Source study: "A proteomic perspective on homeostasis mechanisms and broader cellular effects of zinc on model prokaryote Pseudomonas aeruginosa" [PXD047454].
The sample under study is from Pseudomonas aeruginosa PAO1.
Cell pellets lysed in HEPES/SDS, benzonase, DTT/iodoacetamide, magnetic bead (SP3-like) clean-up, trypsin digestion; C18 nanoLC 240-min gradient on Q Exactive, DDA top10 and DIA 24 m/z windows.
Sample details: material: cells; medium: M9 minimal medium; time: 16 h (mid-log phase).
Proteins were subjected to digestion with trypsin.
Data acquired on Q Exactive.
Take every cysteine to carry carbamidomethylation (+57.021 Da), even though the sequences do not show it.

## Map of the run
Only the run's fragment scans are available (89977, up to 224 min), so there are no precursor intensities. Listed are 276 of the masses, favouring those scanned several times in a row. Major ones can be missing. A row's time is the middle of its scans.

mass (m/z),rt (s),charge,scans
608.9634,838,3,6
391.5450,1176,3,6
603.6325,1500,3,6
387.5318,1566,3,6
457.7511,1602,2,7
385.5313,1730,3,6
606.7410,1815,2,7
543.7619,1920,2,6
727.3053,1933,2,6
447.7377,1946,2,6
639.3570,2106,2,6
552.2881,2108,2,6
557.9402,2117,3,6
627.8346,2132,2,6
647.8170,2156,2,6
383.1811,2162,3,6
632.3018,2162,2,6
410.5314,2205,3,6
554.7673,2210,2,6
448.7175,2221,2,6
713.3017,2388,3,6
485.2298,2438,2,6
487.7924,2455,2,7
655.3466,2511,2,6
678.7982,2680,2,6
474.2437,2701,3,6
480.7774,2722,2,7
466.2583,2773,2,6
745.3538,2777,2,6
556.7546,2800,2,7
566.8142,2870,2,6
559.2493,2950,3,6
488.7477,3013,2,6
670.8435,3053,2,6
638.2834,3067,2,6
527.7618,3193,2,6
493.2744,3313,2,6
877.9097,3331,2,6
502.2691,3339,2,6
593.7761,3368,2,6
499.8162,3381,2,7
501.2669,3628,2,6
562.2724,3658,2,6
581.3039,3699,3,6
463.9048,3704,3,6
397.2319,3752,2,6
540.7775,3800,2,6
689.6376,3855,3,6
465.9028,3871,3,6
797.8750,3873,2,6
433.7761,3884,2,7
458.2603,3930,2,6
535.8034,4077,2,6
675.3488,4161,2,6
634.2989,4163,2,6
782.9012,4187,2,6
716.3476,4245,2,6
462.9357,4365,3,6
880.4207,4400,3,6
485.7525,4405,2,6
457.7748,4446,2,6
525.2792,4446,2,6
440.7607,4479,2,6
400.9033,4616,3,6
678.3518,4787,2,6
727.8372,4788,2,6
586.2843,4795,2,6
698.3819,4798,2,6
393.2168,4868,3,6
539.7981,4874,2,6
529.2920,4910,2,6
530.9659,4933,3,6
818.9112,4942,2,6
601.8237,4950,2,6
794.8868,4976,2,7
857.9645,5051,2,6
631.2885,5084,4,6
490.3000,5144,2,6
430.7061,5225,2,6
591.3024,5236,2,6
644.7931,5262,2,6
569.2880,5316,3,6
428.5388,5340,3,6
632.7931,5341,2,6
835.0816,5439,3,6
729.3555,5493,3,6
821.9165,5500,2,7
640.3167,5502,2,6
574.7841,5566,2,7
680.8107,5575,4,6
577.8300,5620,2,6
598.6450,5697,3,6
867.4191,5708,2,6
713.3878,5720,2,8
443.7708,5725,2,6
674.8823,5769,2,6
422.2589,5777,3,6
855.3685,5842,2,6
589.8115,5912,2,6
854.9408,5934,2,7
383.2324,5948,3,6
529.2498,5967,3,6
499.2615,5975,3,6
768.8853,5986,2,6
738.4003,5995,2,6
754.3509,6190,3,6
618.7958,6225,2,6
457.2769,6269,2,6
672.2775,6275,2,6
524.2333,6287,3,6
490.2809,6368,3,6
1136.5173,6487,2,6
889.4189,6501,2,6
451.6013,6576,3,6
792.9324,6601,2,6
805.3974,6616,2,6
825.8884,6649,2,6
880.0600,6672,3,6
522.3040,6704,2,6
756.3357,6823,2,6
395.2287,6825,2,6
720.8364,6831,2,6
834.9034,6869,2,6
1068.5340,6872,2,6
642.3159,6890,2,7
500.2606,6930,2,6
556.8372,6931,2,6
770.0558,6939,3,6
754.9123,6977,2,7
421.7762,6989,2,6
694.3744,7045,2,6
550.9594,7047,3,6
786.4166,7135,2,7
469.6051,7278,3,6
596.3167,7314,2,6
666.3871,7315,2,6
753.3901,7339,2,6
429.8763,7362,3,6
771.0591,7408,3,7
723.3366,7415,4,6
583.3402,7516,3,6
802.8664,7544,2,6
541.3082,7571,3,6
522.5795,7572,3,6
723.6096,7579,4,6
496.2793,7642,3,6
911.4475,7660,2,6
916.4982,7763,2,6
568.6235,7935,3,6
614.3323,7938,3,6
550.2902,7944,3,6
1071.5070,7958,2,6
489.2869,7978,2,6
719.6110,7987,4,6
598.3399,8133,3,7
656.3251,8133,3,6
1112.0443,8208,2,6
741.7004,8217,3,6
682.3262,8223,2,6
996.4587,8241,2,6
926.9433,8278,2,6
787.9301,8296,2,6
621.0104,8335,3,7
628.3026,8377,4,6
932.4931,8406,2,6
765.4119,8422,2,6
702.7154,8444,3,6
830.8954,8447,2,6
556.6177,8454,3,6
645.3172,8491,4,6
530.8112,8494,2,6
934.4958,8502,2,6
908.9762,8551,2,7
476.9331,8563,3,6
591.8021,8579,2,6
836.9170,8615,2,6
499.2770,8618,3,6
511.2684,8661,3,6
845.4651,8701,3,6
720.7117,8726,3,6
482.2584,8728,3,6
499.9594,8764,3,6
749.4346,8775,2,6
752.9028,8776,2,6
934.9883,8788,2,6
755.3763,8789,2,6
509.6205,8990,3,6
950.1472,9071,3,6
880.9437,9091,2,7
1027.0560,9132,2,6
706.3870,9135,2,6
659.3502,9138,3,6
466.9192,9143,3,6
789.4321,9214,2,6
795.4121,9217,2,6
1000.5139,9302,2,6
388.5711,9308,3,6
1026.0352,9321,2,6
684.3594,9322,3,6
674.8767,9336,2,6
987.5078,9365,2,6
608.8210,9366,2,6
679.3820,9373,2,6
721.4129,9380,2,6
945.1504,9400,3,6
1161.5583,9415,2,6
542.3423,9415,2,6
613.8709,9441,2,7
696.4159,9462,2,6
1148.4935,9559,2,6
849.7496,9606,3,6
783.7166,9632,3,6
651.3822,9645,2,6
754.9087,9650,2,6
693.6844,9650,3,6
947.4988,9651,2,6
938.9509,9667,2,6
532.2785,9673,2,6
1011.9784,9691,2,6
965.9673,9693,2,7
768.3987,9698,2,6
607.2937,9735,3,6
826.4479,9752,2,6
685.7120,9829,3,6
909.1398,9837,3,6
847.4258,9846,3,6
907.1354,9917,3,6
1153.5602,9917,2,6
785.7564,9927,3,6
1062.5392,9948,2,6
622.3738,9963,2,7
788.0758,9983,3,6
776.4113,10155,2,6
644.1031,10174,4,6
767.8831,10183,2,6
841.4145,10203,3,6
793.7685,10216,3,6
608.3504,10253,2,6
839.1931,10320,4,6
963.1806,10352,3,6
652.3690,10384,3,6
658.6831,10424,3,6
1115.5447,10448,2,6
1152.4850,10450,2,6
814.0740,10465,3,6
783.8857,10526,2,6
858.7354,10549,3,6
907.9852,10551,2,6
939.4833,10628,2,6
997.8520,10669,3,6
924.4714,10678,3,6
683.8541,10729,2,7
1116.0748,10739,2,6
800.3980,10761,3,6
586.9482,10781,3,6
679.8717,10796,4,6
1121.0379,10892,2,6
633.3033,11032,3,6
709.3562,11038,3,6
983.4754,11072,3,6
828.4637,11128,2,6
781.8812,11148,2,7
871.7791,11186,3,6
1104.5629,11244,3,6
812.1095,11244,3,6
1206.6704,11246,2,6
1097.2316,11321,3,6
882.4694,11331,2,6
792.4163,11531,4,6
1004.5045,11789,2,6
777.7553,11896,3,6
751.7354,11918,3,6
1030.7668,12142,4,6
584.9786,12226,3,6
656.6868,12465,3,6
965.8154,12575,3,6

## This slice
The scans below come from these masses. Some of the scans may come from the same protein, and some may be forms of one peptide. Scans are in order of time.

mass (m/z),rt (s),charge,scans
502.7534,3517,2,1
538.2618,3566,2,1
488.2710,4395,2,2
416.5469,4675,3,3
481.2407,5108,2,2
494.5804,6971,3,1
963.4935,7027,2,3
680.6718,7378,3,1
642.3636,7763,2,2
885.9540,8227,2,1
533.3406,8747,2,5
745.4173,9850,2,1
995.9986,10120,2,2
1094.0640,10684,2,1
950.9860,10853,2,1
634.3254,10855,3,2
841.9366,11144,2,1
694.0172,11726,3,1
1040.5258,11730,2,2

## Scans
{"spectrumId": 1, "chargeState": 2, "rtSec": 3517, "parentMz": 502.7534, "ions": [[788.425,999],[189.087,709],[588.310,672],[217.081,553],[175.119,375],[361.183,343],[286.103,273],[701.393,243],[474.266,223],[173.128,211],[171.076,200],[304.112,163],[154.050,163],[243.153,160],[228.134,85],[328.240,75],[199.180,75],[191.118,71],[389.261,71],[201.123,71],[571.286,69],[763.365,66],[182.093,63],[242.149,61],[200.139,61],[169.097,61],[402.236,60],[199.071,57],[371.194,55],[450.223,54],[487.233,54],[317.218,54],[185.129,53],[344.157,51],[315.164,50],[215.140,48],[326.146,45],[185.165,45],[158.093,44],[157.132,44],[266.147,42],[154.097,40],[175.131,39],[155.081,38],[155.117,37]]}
Candidate sequences: {"SESINLGER": "99%"}
Labelled peaks:
- y(1)-NH3, 158.093
- int(SI-CO), 173.128
- y(1), 175.119
- a(2), 189.087
- b(2)-H2O, 199.071
- int(IN-CO), 200.139
- int(SI), 201.123
- b(2), 217.081
- int(IN), 228.134
- b(3)-H2O, 286.103
- b(3), 304.112
- int(SIN), 315.164
- y(3)-NH3, 344.157
- y(3), 361.183
- y(4), 474.266
- y(5)-NH3, 571.286
- y(5), 588.310
- y(6), 701.393
- y(7), 788.425

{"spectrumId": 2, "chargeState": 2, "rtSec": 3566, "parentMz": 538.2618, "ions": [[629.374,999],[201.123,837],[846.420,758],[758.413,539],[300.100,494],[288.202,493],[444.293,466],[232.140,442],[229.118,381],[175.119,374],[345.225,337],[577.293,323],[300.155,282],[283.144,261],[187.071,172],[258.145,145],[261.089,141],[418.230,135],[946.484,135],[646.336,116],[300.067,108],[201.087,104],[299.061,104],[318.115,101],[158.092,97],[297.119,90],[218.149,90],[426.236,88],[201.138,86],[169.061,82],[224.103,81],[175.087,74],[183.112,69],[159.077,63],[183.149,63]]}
Candidate sequences: {"EGMEGQVIGR": "99%"}
Labelled peaks:
- y(1)-NH3, 158.092
- a(2), 159.077
- b(2)-H2O, 169.061
- y(1), 175.119
- b(2), 187.071
- y(2), 232.140
- int(ME), 261.089
- b(3)-H2O, 300.100
- b(3), 318.115
- y(3), 345.225
- y(4), 444.293
- y(6), 629.374
- y(7), 758.413
- y(9), 946.484

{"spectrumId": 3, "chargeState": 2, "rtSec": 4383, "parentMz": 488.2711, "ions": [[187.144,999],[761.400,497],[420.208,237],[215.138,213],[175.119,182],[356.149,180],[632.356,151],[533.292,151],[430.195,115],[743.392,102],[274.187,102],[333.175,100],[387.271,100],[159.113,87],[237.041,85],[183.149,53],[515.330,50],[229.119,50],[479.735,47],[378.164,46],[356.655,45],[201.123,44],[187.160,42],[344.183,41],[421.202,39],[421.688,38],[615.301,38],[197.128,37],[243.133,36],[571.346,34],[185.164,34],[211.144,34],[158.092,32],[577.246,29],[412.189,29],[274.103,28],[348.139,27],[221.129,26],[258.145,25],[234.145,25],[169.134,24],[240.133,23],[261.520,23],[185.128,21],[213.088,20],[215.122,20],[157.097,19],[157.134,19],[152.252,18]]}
Candidate sequences: {"TLEVLSGEK": "99%"}
Labelled peaks:
- a(2), 187.144
- b(2)-H2O, 197.128
- int(LS), 201.123
- b(2), 215.138
- int(EV), 229.119
- int(LE), 243.133
- y(2)-H2O, 258.145
- int(SGE), 274.103
- y(3), 333.175
- b(3), 344.183
- y(4), 420.208
- y(5), 533.292
- y(6), 632.356
- y(7)-H2O, 743.392
- y(7), 761.400

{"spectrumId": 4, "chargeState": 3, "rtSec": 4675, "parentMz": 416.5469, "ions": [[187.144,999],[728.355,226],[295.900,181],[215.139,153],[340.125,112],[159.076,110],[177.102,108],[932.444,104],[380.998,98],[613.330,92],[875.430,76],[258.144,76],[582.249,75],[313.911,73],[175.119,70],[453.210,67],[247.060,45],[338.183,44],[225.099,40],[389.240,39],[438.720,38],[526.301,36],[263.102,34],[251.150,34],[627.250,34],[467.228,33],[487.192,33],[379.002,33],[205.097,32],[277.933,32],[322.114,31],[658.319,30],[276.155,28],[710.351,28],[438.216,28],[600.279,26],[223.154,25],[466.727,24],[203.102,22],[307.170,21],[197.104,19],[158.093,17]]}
Candidate sequences: {"TLTGFDSHLEK": "99%"}
Labelled peaks:
- int(TG), 159.076
- int(GF-CO), 177.102
- a(2), 187.144
- int(SH-CO), 197.104
- int(GF), 205.097
- b(2), 215.139
- int(HL-CO), 223.154
- int(SH), 225.099
- int(HL), 251.150
- y(2)-H2O, 258.144
- int(FD), 263.102
- y(2), 276.155
- y(5)²⁺, 307.170
- int(DSH-H2O), 322.114
- int(SHL), 338.183
- int(DSH), 340.125
- y(3), 389.240
- y(7)²⁺, 438.216
- int(DSHL), 453.210
- y(8)²⁺, 466.727
- int(SHLE), 467.228
- int(FDSH), 487.192
- y(4), 526.301
- y(5), 613.330
- y(6)-H2O, 710.351
- y(6), 728.355
- y(7), 875.430
- y(8), 932.444

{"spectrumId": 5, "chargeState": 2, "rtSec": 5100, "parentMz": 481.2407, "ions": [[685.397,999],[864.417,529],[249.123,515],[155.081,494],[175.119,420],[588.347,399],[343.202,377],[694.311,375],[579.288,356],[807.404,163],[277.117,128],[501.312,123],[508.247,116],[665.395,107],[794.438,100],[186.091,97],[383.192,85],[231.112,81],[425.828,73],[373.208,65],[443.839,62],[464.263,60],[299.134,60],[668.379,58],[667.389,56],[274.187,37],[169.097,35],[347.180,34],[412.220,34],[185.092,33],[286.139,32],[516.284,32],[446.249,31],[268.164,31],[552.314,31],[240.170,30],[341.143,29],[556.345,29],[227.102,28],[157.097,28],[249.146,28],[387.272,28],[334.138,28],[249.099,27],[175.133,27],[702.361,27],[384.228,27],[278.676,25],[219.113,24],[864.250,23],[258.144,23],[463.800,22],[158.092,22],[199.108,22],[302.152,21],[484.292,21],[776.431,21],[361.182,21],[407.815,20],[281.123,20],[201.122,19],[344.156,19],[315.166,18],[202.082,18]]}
Candidate sequences: {"PGIDAFADR": "99%"}
Labelled peaks:
- b(2), 155.081
- y(1)-NH3, 158.092
- y(1), 175.119
- a(3), 240.170
- b(3), 268.164
- int(GID), 286.139
- int(DAF), 334.138
- y(3)-NH3, 344.156
- y(3), 361.182
- b(4), 383.192
- y(4), 508.247
- y(5), 579.288
- y(6), 694.311
- y(7), 807.404
- y(8), 864.417
Further peaks fit a co-eluting peptide: FEPSNLVR (2+, m/z 481.26): y(2) 274.187, b(2) 277.117, y(3) 387.272, y(4) 501.312, y(5) 588.347, y(6) 685.397

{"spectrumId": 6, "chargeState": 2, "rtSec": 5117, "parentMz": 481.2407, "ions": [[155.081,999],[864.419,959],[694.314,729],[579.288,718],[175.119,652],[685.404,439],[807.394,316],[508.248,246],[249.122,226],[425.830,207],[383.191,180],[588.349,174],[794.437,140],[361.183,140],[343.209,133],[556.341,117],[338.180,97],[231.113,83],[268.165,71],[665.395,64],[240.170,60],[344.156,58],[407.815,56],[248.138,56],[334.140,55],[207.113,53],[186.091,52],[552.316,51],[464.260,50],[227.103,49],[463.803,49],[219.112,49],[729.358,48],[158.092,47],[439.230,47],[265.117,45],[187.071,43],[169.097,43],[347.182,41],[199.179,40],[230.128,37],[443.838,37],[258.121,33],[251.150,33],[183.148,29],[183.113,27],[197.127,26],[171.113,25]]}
The same precursor as scan 5 and at about the same time. Shared peaks include scan 5's b(4), y(1), y(3), y(4), y(5), y(6), y(7) and y(8).
Candidate sequences: {"PGIDAFADR": "99%"}
Labelled peaks:
- b(2), 155.081
- y(1)-NH3, 158.092
- int(GI), 171.113
- y(1), 175.119
- int(DA), 187.071
- int(AF), 219.112
- a(3), 240.170
- b(3), 268.165
- int(DAF), 334.140
- y(3)-NH3, 344.156
- y(3), 361.183
- b(4), 383.191
- y(4), 508.248
- y(5), 579.288
- y(6), 694.314
- y(7), 807.394
- y(8), 864.419

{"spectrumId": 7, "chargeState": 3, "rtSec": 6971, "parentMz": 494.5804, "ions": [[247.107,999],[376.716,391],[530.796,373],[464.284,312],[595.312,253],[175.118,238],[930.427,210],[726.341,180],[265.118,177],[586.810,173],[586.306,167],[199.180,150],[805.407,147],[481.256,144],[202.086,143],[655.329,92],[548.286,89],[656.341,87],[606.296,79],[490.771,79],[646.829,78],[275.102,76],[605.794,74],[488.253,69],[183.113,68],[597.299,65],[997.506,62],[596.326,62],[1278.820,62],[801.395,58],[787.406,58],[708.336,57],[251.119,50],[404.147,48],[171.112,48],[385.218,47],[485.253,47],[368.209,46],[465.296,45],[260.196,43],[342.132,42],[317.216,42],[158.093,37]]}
Candidate sequences: {"EYEVRPEDFGIK": "99%"}
Labelled peaks:
- y(2), 260.196
- a(2), 265.118
- b(2)-H2O, 275.102
- y(3), 317.216
- int(EVR), 385.218
- b(3)-H2O, 404.147
- y(4), 464.284
- y(8)²⁺, 481.256
- y(9)²⁺, 530.796
- y(10)-H2O²⁺, 586.306
- y(10)-H2O²⁺ M+1, 586.810
- y(10)²⁺, 595.312
- y(7)-H2O, 787.406
- y(7), 805.407

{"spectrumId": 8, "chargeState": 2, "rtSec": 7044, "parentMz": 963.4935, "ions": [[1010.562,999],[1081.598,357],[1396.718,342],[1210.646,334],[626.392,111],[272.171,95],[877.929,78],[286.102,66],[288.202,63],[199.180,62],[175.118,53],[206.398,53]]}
Candidate sequences: {"LLSSEGEEAPSAEGPLAIR": "90%"}
Labelled peaks:
- y(1), 175.118
- a(2), 199.180
- y(2), 288.202
- y(6), 626.392
- y(10), 1010.562
- y(11), 1081.598
- y(12), 1210.646
- y(14), 1396.718

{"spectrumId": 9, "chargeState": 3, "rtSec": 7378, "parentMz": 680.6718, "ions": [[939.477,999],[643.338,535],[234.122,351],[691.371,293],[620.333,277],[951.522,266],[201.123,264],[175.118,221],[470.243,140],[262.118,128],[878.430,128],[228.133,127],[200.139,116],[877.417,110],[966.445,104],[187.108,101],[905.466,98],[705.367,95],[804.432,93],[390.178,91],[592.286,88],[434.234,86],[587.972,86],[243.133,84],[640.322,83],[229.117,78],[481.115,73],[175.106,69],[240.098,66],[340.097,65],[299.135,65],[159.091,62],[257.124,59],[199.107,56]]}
Candidate sequences: {"NFQQQVEQVPHLSQMAR": "90%"}
Labelled peaks:
- y(1), 175.118
- a(2), 234.122
- b(2), 262.118
- b(3), 390.178
- y(8)²⁺, 470.243
- y(5), 592.286
- y(6), 705.367
- y(8), 939.477
Further peaks fit a co-eluting peptide: NIAQHAQNPLFIASVSATR (3+, m/z 680.03): b(2) 228.133, y(4) 434.234, y(6) 620.333, y(7) 691.371, y(9) 951.522

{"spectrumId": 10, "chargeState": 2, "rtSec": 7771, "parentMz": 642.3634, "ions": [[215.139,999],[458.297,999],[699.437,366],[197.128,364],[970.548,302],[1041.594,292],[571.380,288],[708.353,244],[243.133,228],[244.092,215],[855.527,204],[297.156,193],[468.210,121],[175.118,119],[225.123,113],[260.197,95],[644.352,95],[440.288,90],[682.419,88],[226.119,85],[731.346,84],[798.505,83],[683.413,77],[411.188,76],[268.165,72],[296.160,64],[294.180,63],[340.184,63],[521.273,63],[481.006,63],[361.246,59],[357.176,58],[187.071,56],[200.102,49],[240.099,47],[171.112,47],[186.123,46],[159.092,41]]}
Candidate sequences: {"ELADGVQLPTLK": "99%"}
Labelled peaks:
- int(AD), 187.071
- a(2), 215.139
- b(2)-H2O, 225.123
- b(2), 243.133
- int(ADG), 244.092
- y(2), 260.197
- b(3)-H2O, 296.160
- int(LADG), 357.176
- y(3), 361.246
- b(4)-H2O, 411.188
- y(4)-H2O, 440.288
- y(4), 458.297
- b(5)-H2O, 468.210
- y(5), 571.380
- y(6)-NH3, 682.419
- y(6), 699.437
- y(7), 798.505
- y(8), 855.527
- y(9), 970.548
- y(10), 1041.594

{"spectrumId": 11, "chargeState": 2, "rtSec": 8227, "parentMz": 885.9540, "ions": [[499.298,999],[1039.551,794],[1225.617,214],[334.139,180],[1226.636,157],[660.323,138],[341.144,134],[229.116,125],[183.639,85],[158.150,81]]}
Candidate sequences: {"LDFAVDAPLNTDPQVR": "90%"}
Labelled peaks:
- b(2), 229.116
- int(DFA), 334.139
- int(DPQ), 341.144
- y(4), 499.298
- y(9), 1039.551
- y(11), 1225.617

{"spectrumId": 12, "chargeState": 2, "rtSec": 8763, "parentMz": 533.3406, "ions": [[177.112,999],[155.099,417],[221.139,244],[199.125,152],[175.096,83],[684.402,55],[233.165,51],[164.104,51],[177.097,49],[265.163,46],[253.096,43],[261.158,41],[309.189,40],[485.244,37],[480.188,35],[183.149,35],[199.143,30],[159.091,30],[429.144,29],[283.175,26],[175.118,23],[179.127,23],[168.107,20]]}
Candidate sequences: not identified

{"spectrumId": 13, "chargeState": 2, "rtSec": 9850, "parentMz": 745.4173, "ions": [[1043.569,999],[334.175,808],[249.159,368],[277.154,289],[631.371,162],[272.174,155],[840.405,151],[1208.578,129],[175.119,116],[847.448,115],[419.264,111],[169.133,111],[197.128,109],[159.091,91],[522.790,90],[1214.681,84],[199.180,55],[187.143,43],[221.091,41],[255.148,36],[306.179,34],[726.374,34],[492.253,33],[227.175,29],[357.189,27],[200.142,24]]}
Candidate sequences: {"IYGIPVTDLETLR": "99%"}
Labelled peaks:
- int(PV-CO), 169.133
- y(1), 175.119
- int(PV), 197.128
- int(YG), 221.091
- a(2), 249.159
- b(2), 277.154
- a(3), 306.179
- b(3), 334.175
- y(5), 631.371
- y(7), 847.448
- y(9), 1043.569
Further peaks fit a co-eluting peptide: WLGIEWDEGPDVGGPHGPYR (3+, m/z 746.35): b(3) 357.189, y(4) 492.253, y(8) 840.405, y(12) 1208.578

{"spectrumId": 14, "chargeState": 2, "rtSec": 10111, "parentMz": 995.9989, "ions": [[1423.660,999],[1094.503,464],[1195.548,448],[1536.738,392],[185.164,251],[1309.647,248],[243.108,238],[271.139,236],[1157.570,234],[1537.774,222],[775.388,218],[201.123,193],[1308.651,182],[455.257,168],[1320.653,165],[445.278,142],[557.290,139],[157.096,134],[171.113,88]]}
Candidate sequences: {"IVNQLDLTTEEMQAVMR": "90%"}
Labelled peaks:
- int(AV), 171.113
- a(2), 185.164
- int(NQ), 243.108
- b(4), 455.257
- y(9), 1094.503
- y(10), 1195.548
- y(11), 1308.651
- y(11) M+1, 1309.647
- y(12), 1423.660
- y(13), 1536.738

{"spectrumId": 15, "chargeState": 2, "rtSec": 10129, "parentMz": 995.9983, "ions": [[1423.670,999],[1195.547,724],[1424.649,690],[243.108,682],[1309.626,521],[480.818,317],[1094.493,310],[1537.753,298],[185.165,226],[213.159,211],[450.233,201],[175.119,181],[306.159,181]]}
Candidate sequences: {"IVNQLDLTTEEMQAVMR": "90%"}
Labelled peaks:
- y(1), 175.119
- a(2), 185.165
- b(2), 213.159
- int(NQ), 243.108
- y(2), 306.159
- y(9), 1094.493
- y(10), 1195.547

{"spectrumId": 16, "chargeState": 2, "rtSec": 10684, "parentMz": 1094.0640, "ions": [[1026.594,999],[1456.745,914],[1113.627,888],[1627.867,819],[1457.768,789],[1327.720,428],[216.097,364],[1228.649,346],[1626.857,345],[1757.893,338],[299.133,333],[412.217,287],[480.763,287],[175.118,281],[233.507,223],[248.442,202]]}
Candidate sequences: {"SQTLMGLEVDSPQASLELIR": "90%"}
Labelled peaks:
- y(1), 175.118
- b(2), 216.097
- b(3)-H2O, 299.133
- b(4)-H2O, 412.217
- y(9), 1026.594
- y(10), 1113.627
- y(11), 1228.649
- y(12), 1327.720
- y(13), 1456.745
- y(15), 1626.857
- y(16), 1757.893

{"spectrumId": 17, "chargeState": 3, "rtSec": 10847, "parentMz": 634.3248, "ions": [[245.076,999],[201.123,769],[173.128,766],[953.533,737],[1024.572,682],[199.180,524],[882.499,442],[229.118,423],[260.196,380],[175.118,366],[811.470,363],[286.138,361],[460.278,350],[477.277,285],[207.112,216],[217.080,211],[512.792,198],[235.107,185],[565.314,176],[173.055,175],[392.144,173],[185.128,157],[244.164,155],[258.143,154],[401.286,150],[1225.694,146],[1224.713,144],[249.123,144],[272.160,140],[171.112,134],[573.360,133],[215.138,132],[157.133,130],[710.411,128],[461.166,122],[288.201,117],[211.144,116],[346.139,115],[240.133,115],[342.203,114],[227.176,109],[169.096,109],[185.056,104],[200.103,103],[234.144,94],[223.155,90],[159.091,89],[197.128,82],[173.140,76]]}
Candidate sequences: {"DGLDEFSLAAATHIAELK": "99%"}
Labelled peaks:
- b(2), 173.055
- a(3), 258.143
- y(2), 260.196
- int(SLA), 272.160
- b(3), 286.138
- int(DEF), 392.144
- y(4), 460.278
- y(9)²⁺, 477.277
- y(10)²⁺, 512.792
- y(5), 573.360
- y(6), 710.411
- y(7), 811.470
- y(8), 882.499
- y(9), 953.533
- y(10), 1024.572
- y(12), 1224.713

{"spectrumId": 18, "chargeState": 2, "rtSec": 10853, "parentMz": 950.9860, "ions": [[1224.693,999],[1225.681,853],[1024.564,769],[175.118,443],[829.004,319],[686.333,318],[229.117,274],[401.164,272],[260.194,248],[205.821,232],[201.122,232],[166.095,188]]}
The same neutral mass as scan 17, in a different charge state and at about the same time. The peaks in common include that scan's y(2), y(10) and y(12).
Candidate sequences: {"DGLDEFSLAAATHIAELK": "60%", "another sequence or form": "40%"}
Labelled peaks:
- int(SL), 201.122
- int(LD), 229.117
- y(2), 260.194
- b(4), 401.164
- y(10), 1024.564
- y(12), 1224.693

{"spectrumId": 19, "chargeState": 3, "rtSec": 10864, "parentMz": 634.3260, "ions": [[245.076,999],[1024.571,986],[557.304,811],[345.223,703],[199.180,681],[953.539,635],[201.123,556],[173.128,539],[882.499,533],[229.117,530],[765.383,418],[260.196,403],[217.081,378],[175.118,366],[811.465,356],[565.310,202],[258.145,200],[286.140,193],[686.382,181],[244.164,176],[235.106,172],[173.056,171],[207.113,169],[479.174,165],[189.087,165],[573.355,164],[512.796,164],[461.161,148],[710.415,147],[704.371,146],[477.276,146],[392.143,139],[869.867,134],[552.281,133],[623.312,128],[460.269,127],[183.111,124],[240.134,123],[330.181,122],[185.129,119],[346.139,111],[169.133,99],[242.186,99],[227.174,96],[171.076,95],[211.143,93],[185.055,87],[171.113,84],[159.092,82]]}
The same precursor as scan 17 and at about the same time. The peaks in common include scan 17's y(5), y(6), y(7), y(8), y(9), y(9)²⁺, y(10) and y(10)²⁺.
Candidate sequences: {"DGLDEFSLAAATHIAELK": "99%"}
Labelled peaks:
- b(2), 173.056
- y(2)-H2O, 242.186
- a(3), 258.145
- y(2), 260.196
- b(3), 286.140
- int(DEF), 392.143
- y(4), 460.269
- y(9)²⁺, 477.276
- int(DEFS), 479.174
- y(10)²⁺, 512.796
- y(5), 573.355
- y(13)²⁺, 686.382
- y(6), 710.415
- y(7), 811.465
- y(8), 882.499
- y(9), 953.539
- y(10), 1024.571

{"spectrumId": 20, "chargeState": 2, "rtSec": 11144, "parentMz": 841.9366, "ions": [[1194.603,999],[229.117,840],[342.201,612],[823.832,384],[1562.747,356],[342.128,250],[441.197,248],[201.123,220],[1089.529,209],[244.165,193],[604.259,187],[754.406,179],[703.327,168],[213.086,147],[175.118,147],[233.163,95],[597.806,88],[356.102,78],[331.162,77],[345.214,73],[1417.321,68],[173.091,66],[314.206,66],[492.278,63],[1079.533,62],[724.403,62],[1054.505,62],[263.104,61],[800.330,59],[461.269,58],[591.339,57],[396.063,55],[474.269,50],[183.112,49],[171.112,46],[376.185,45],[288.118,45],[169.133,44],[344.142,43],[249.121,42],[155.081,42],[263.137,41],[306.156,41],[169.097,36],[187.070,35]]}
Candidate sequences: {"IDLFPDEVYVFTPK": "99%"}
Labelled peaks:
- a(2), 201.123
- int(PD), 213.086
- b(2), 229.117
- y(2), 244.165
- int(FT), 249.121
- int(VY), 263.137
- a(3), 314.206
- int(PDE), 342.128
- b(3), 342.201
- int(DEV), 344.142
- y(3), 345.214
- int(DLF), 376.185
- int(PDEV), 441.197
- y(4)-H2O, 474.269
- y(4), 492.278
- y(5), 591.339
- y(10)²⁺, 597.806
- int(PDEVY), 604.259
- int(PDEVYV), 703.327
- y(6), 754.406
- y(9)-H2O, 1079.533
- y(10), 1194.603

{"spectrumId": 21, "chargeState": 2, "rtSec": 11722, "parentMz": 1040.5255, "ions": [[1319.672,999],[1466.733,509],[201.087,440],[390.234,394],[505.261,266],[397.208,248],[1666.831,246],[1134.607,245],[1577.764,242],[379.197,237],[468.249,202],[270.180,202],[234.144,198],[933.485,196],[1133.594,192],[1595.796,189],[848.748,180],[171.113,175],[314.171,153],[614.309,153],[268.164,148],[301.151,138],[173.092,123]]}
Candidate sequences: {"EALTAQFGETVSELVDGVSK": "90%"}
Labelled peaks:
- a(2), 173.092
- b(2), 201.087
- y(2), 234.144
- int(TAQ), 301.151
- b(3), 314.171
- y(4), 390.234
- b(4)-H2O, 397.208
- b(5)-H2O, 468.249
- y(5), 505.261
- b(6), 614.309
- y(9), 933.485
- y(11), 1133.594
- y(11) M+1, 1134.607
- y(13), 1319.672
- y(14), 1466.733
- y(15)-NH3, 1577.764

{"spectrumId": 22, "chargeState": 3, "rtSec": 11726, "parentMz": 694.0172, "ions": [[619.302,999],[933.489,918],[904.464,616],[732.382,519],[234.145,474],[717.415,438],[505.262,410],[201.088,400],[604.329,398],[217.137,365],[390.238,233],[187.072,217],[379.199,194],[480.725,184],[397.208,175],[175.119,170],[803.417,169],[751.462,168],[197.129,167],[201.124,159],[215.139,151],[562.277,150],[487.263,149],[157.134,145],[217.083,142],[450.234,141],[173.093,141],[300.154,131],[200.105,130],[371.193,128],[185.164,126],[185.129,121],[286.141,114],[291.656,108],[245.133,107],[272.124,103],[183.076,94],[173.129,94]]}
Same neutral mass as scan 21, in a different charge state and at about the same time. The peaks in common include that scan's b(2), y(2), y(4), y(5) and y(9).
Candidate sequences: {"EALTAQFGETVSELVDGVSK": "90%"}
Labelled peaks:
- a(2), 173.093
- b(2)-H2O, 183.076
- b(2), 201.088
- y(2), 234.145
- int(VDG), 272.124
- int(VDGV), 371.193
- y(4), 390.238
- b(4)-H2O, 397.208
- y(5), 505.262
- y(6), 604.329
- y(7), 717.415
- y(9), 933.489

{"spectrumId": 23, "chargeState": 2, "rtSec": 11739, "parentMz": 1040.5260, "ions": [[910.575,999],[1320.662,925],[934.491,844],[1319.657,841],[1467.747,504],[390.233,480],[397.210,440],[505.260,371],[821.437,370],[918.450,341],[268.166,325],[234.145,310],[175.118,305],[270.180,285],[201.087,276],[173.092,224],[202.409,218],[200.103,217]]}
Same precursor as scan 21 and at about the same time. Recurring here: that scan's b(2), y(2), y(4), y(5) and y(13).
Candidate sequences: {"EALTAQFGETVSELVDGVSK": "90%"}
Labelled peaks:
- a(2), 173.092
- b(2), 201.087
- y(2), 234.145
- y(4), 390.233
- b(4)-H2O, 397.210
- y(5), 505.260
- y(13), 1319.657
- y(13) M+1, 1320.662

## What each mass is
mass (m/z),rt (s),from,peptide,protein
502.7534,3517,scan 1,SESINLGER,spoT
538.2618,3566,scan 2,EGMEGQVIGR,spoT
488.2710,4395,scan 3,TLEVLSGEK,spoT
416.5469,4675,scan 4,TLTGFDSHLEK,spoT
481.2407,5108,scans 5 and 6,PGIDAFADR,spoT
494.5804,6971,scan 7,EYEVRPEDFGIK,trpD
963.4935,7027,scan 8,LLSSEGEEAPSAEGPLAIR,spoT
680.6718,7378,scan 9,NFQQQVEQVPHLSQMAR,ubiB
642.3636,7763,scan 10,ELADGVQLPTLK,trpD
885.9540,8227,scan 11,LDFAVDAPLNTDPQVR,Probable transcriptional regulator (Q9I0T3)
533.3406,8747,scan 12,unassigned,-
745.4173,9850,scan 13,IYGIPVTDLETLR,ubiB
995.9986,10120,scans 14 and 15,IVNQLDLTTEEMQAVMR,trpD
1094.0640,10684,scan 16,SQTLMGLEVDSPQASLELIR,trpD
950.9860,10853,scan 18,DGLDEFSLAAATHIAELK (uncertain),"trpD, if the peptide is right"
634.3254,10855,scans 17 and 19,DGLDEFSLAAATHIAELK,trpD
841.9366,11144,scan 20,IDLFPDEVYVFTPK,spoT
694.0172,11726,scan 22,EALTAQFGETVSELVDGVSK,spoT
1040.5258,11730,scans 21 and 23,EALTAQFGETVSELVDGVSK,spoT

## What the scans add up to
- Scans 1, 2, 3, 4, 5, 6, 8, 20, 21, 22 and 23: 8 peptides of guanosine-3',5'-bis(diphosphate) 3'-diphosphatase (spoT, Q9HTM0). These scans cover residues 2-10, 83-102, 146-154, 227-236, 381-394, 480-488, 493-503 and 542-560 of its 701 residues.
- Scans 7, 10, 14, 15, 16, 17 and 19: 5 peptides of Anthranilate phosphoribosyltransferase (trpD, P20574). These scans cover residues 10-26, 64-75, 224-241 and 247-278 of its 349 residues. Scan 18 may belong here too.
- Scans 9 and 13: 2 peptides of Probable protein kinase UbiB (ubiB, Q9HUB8). These scans cover residues 247-259 and 450-466 of its 533 residues.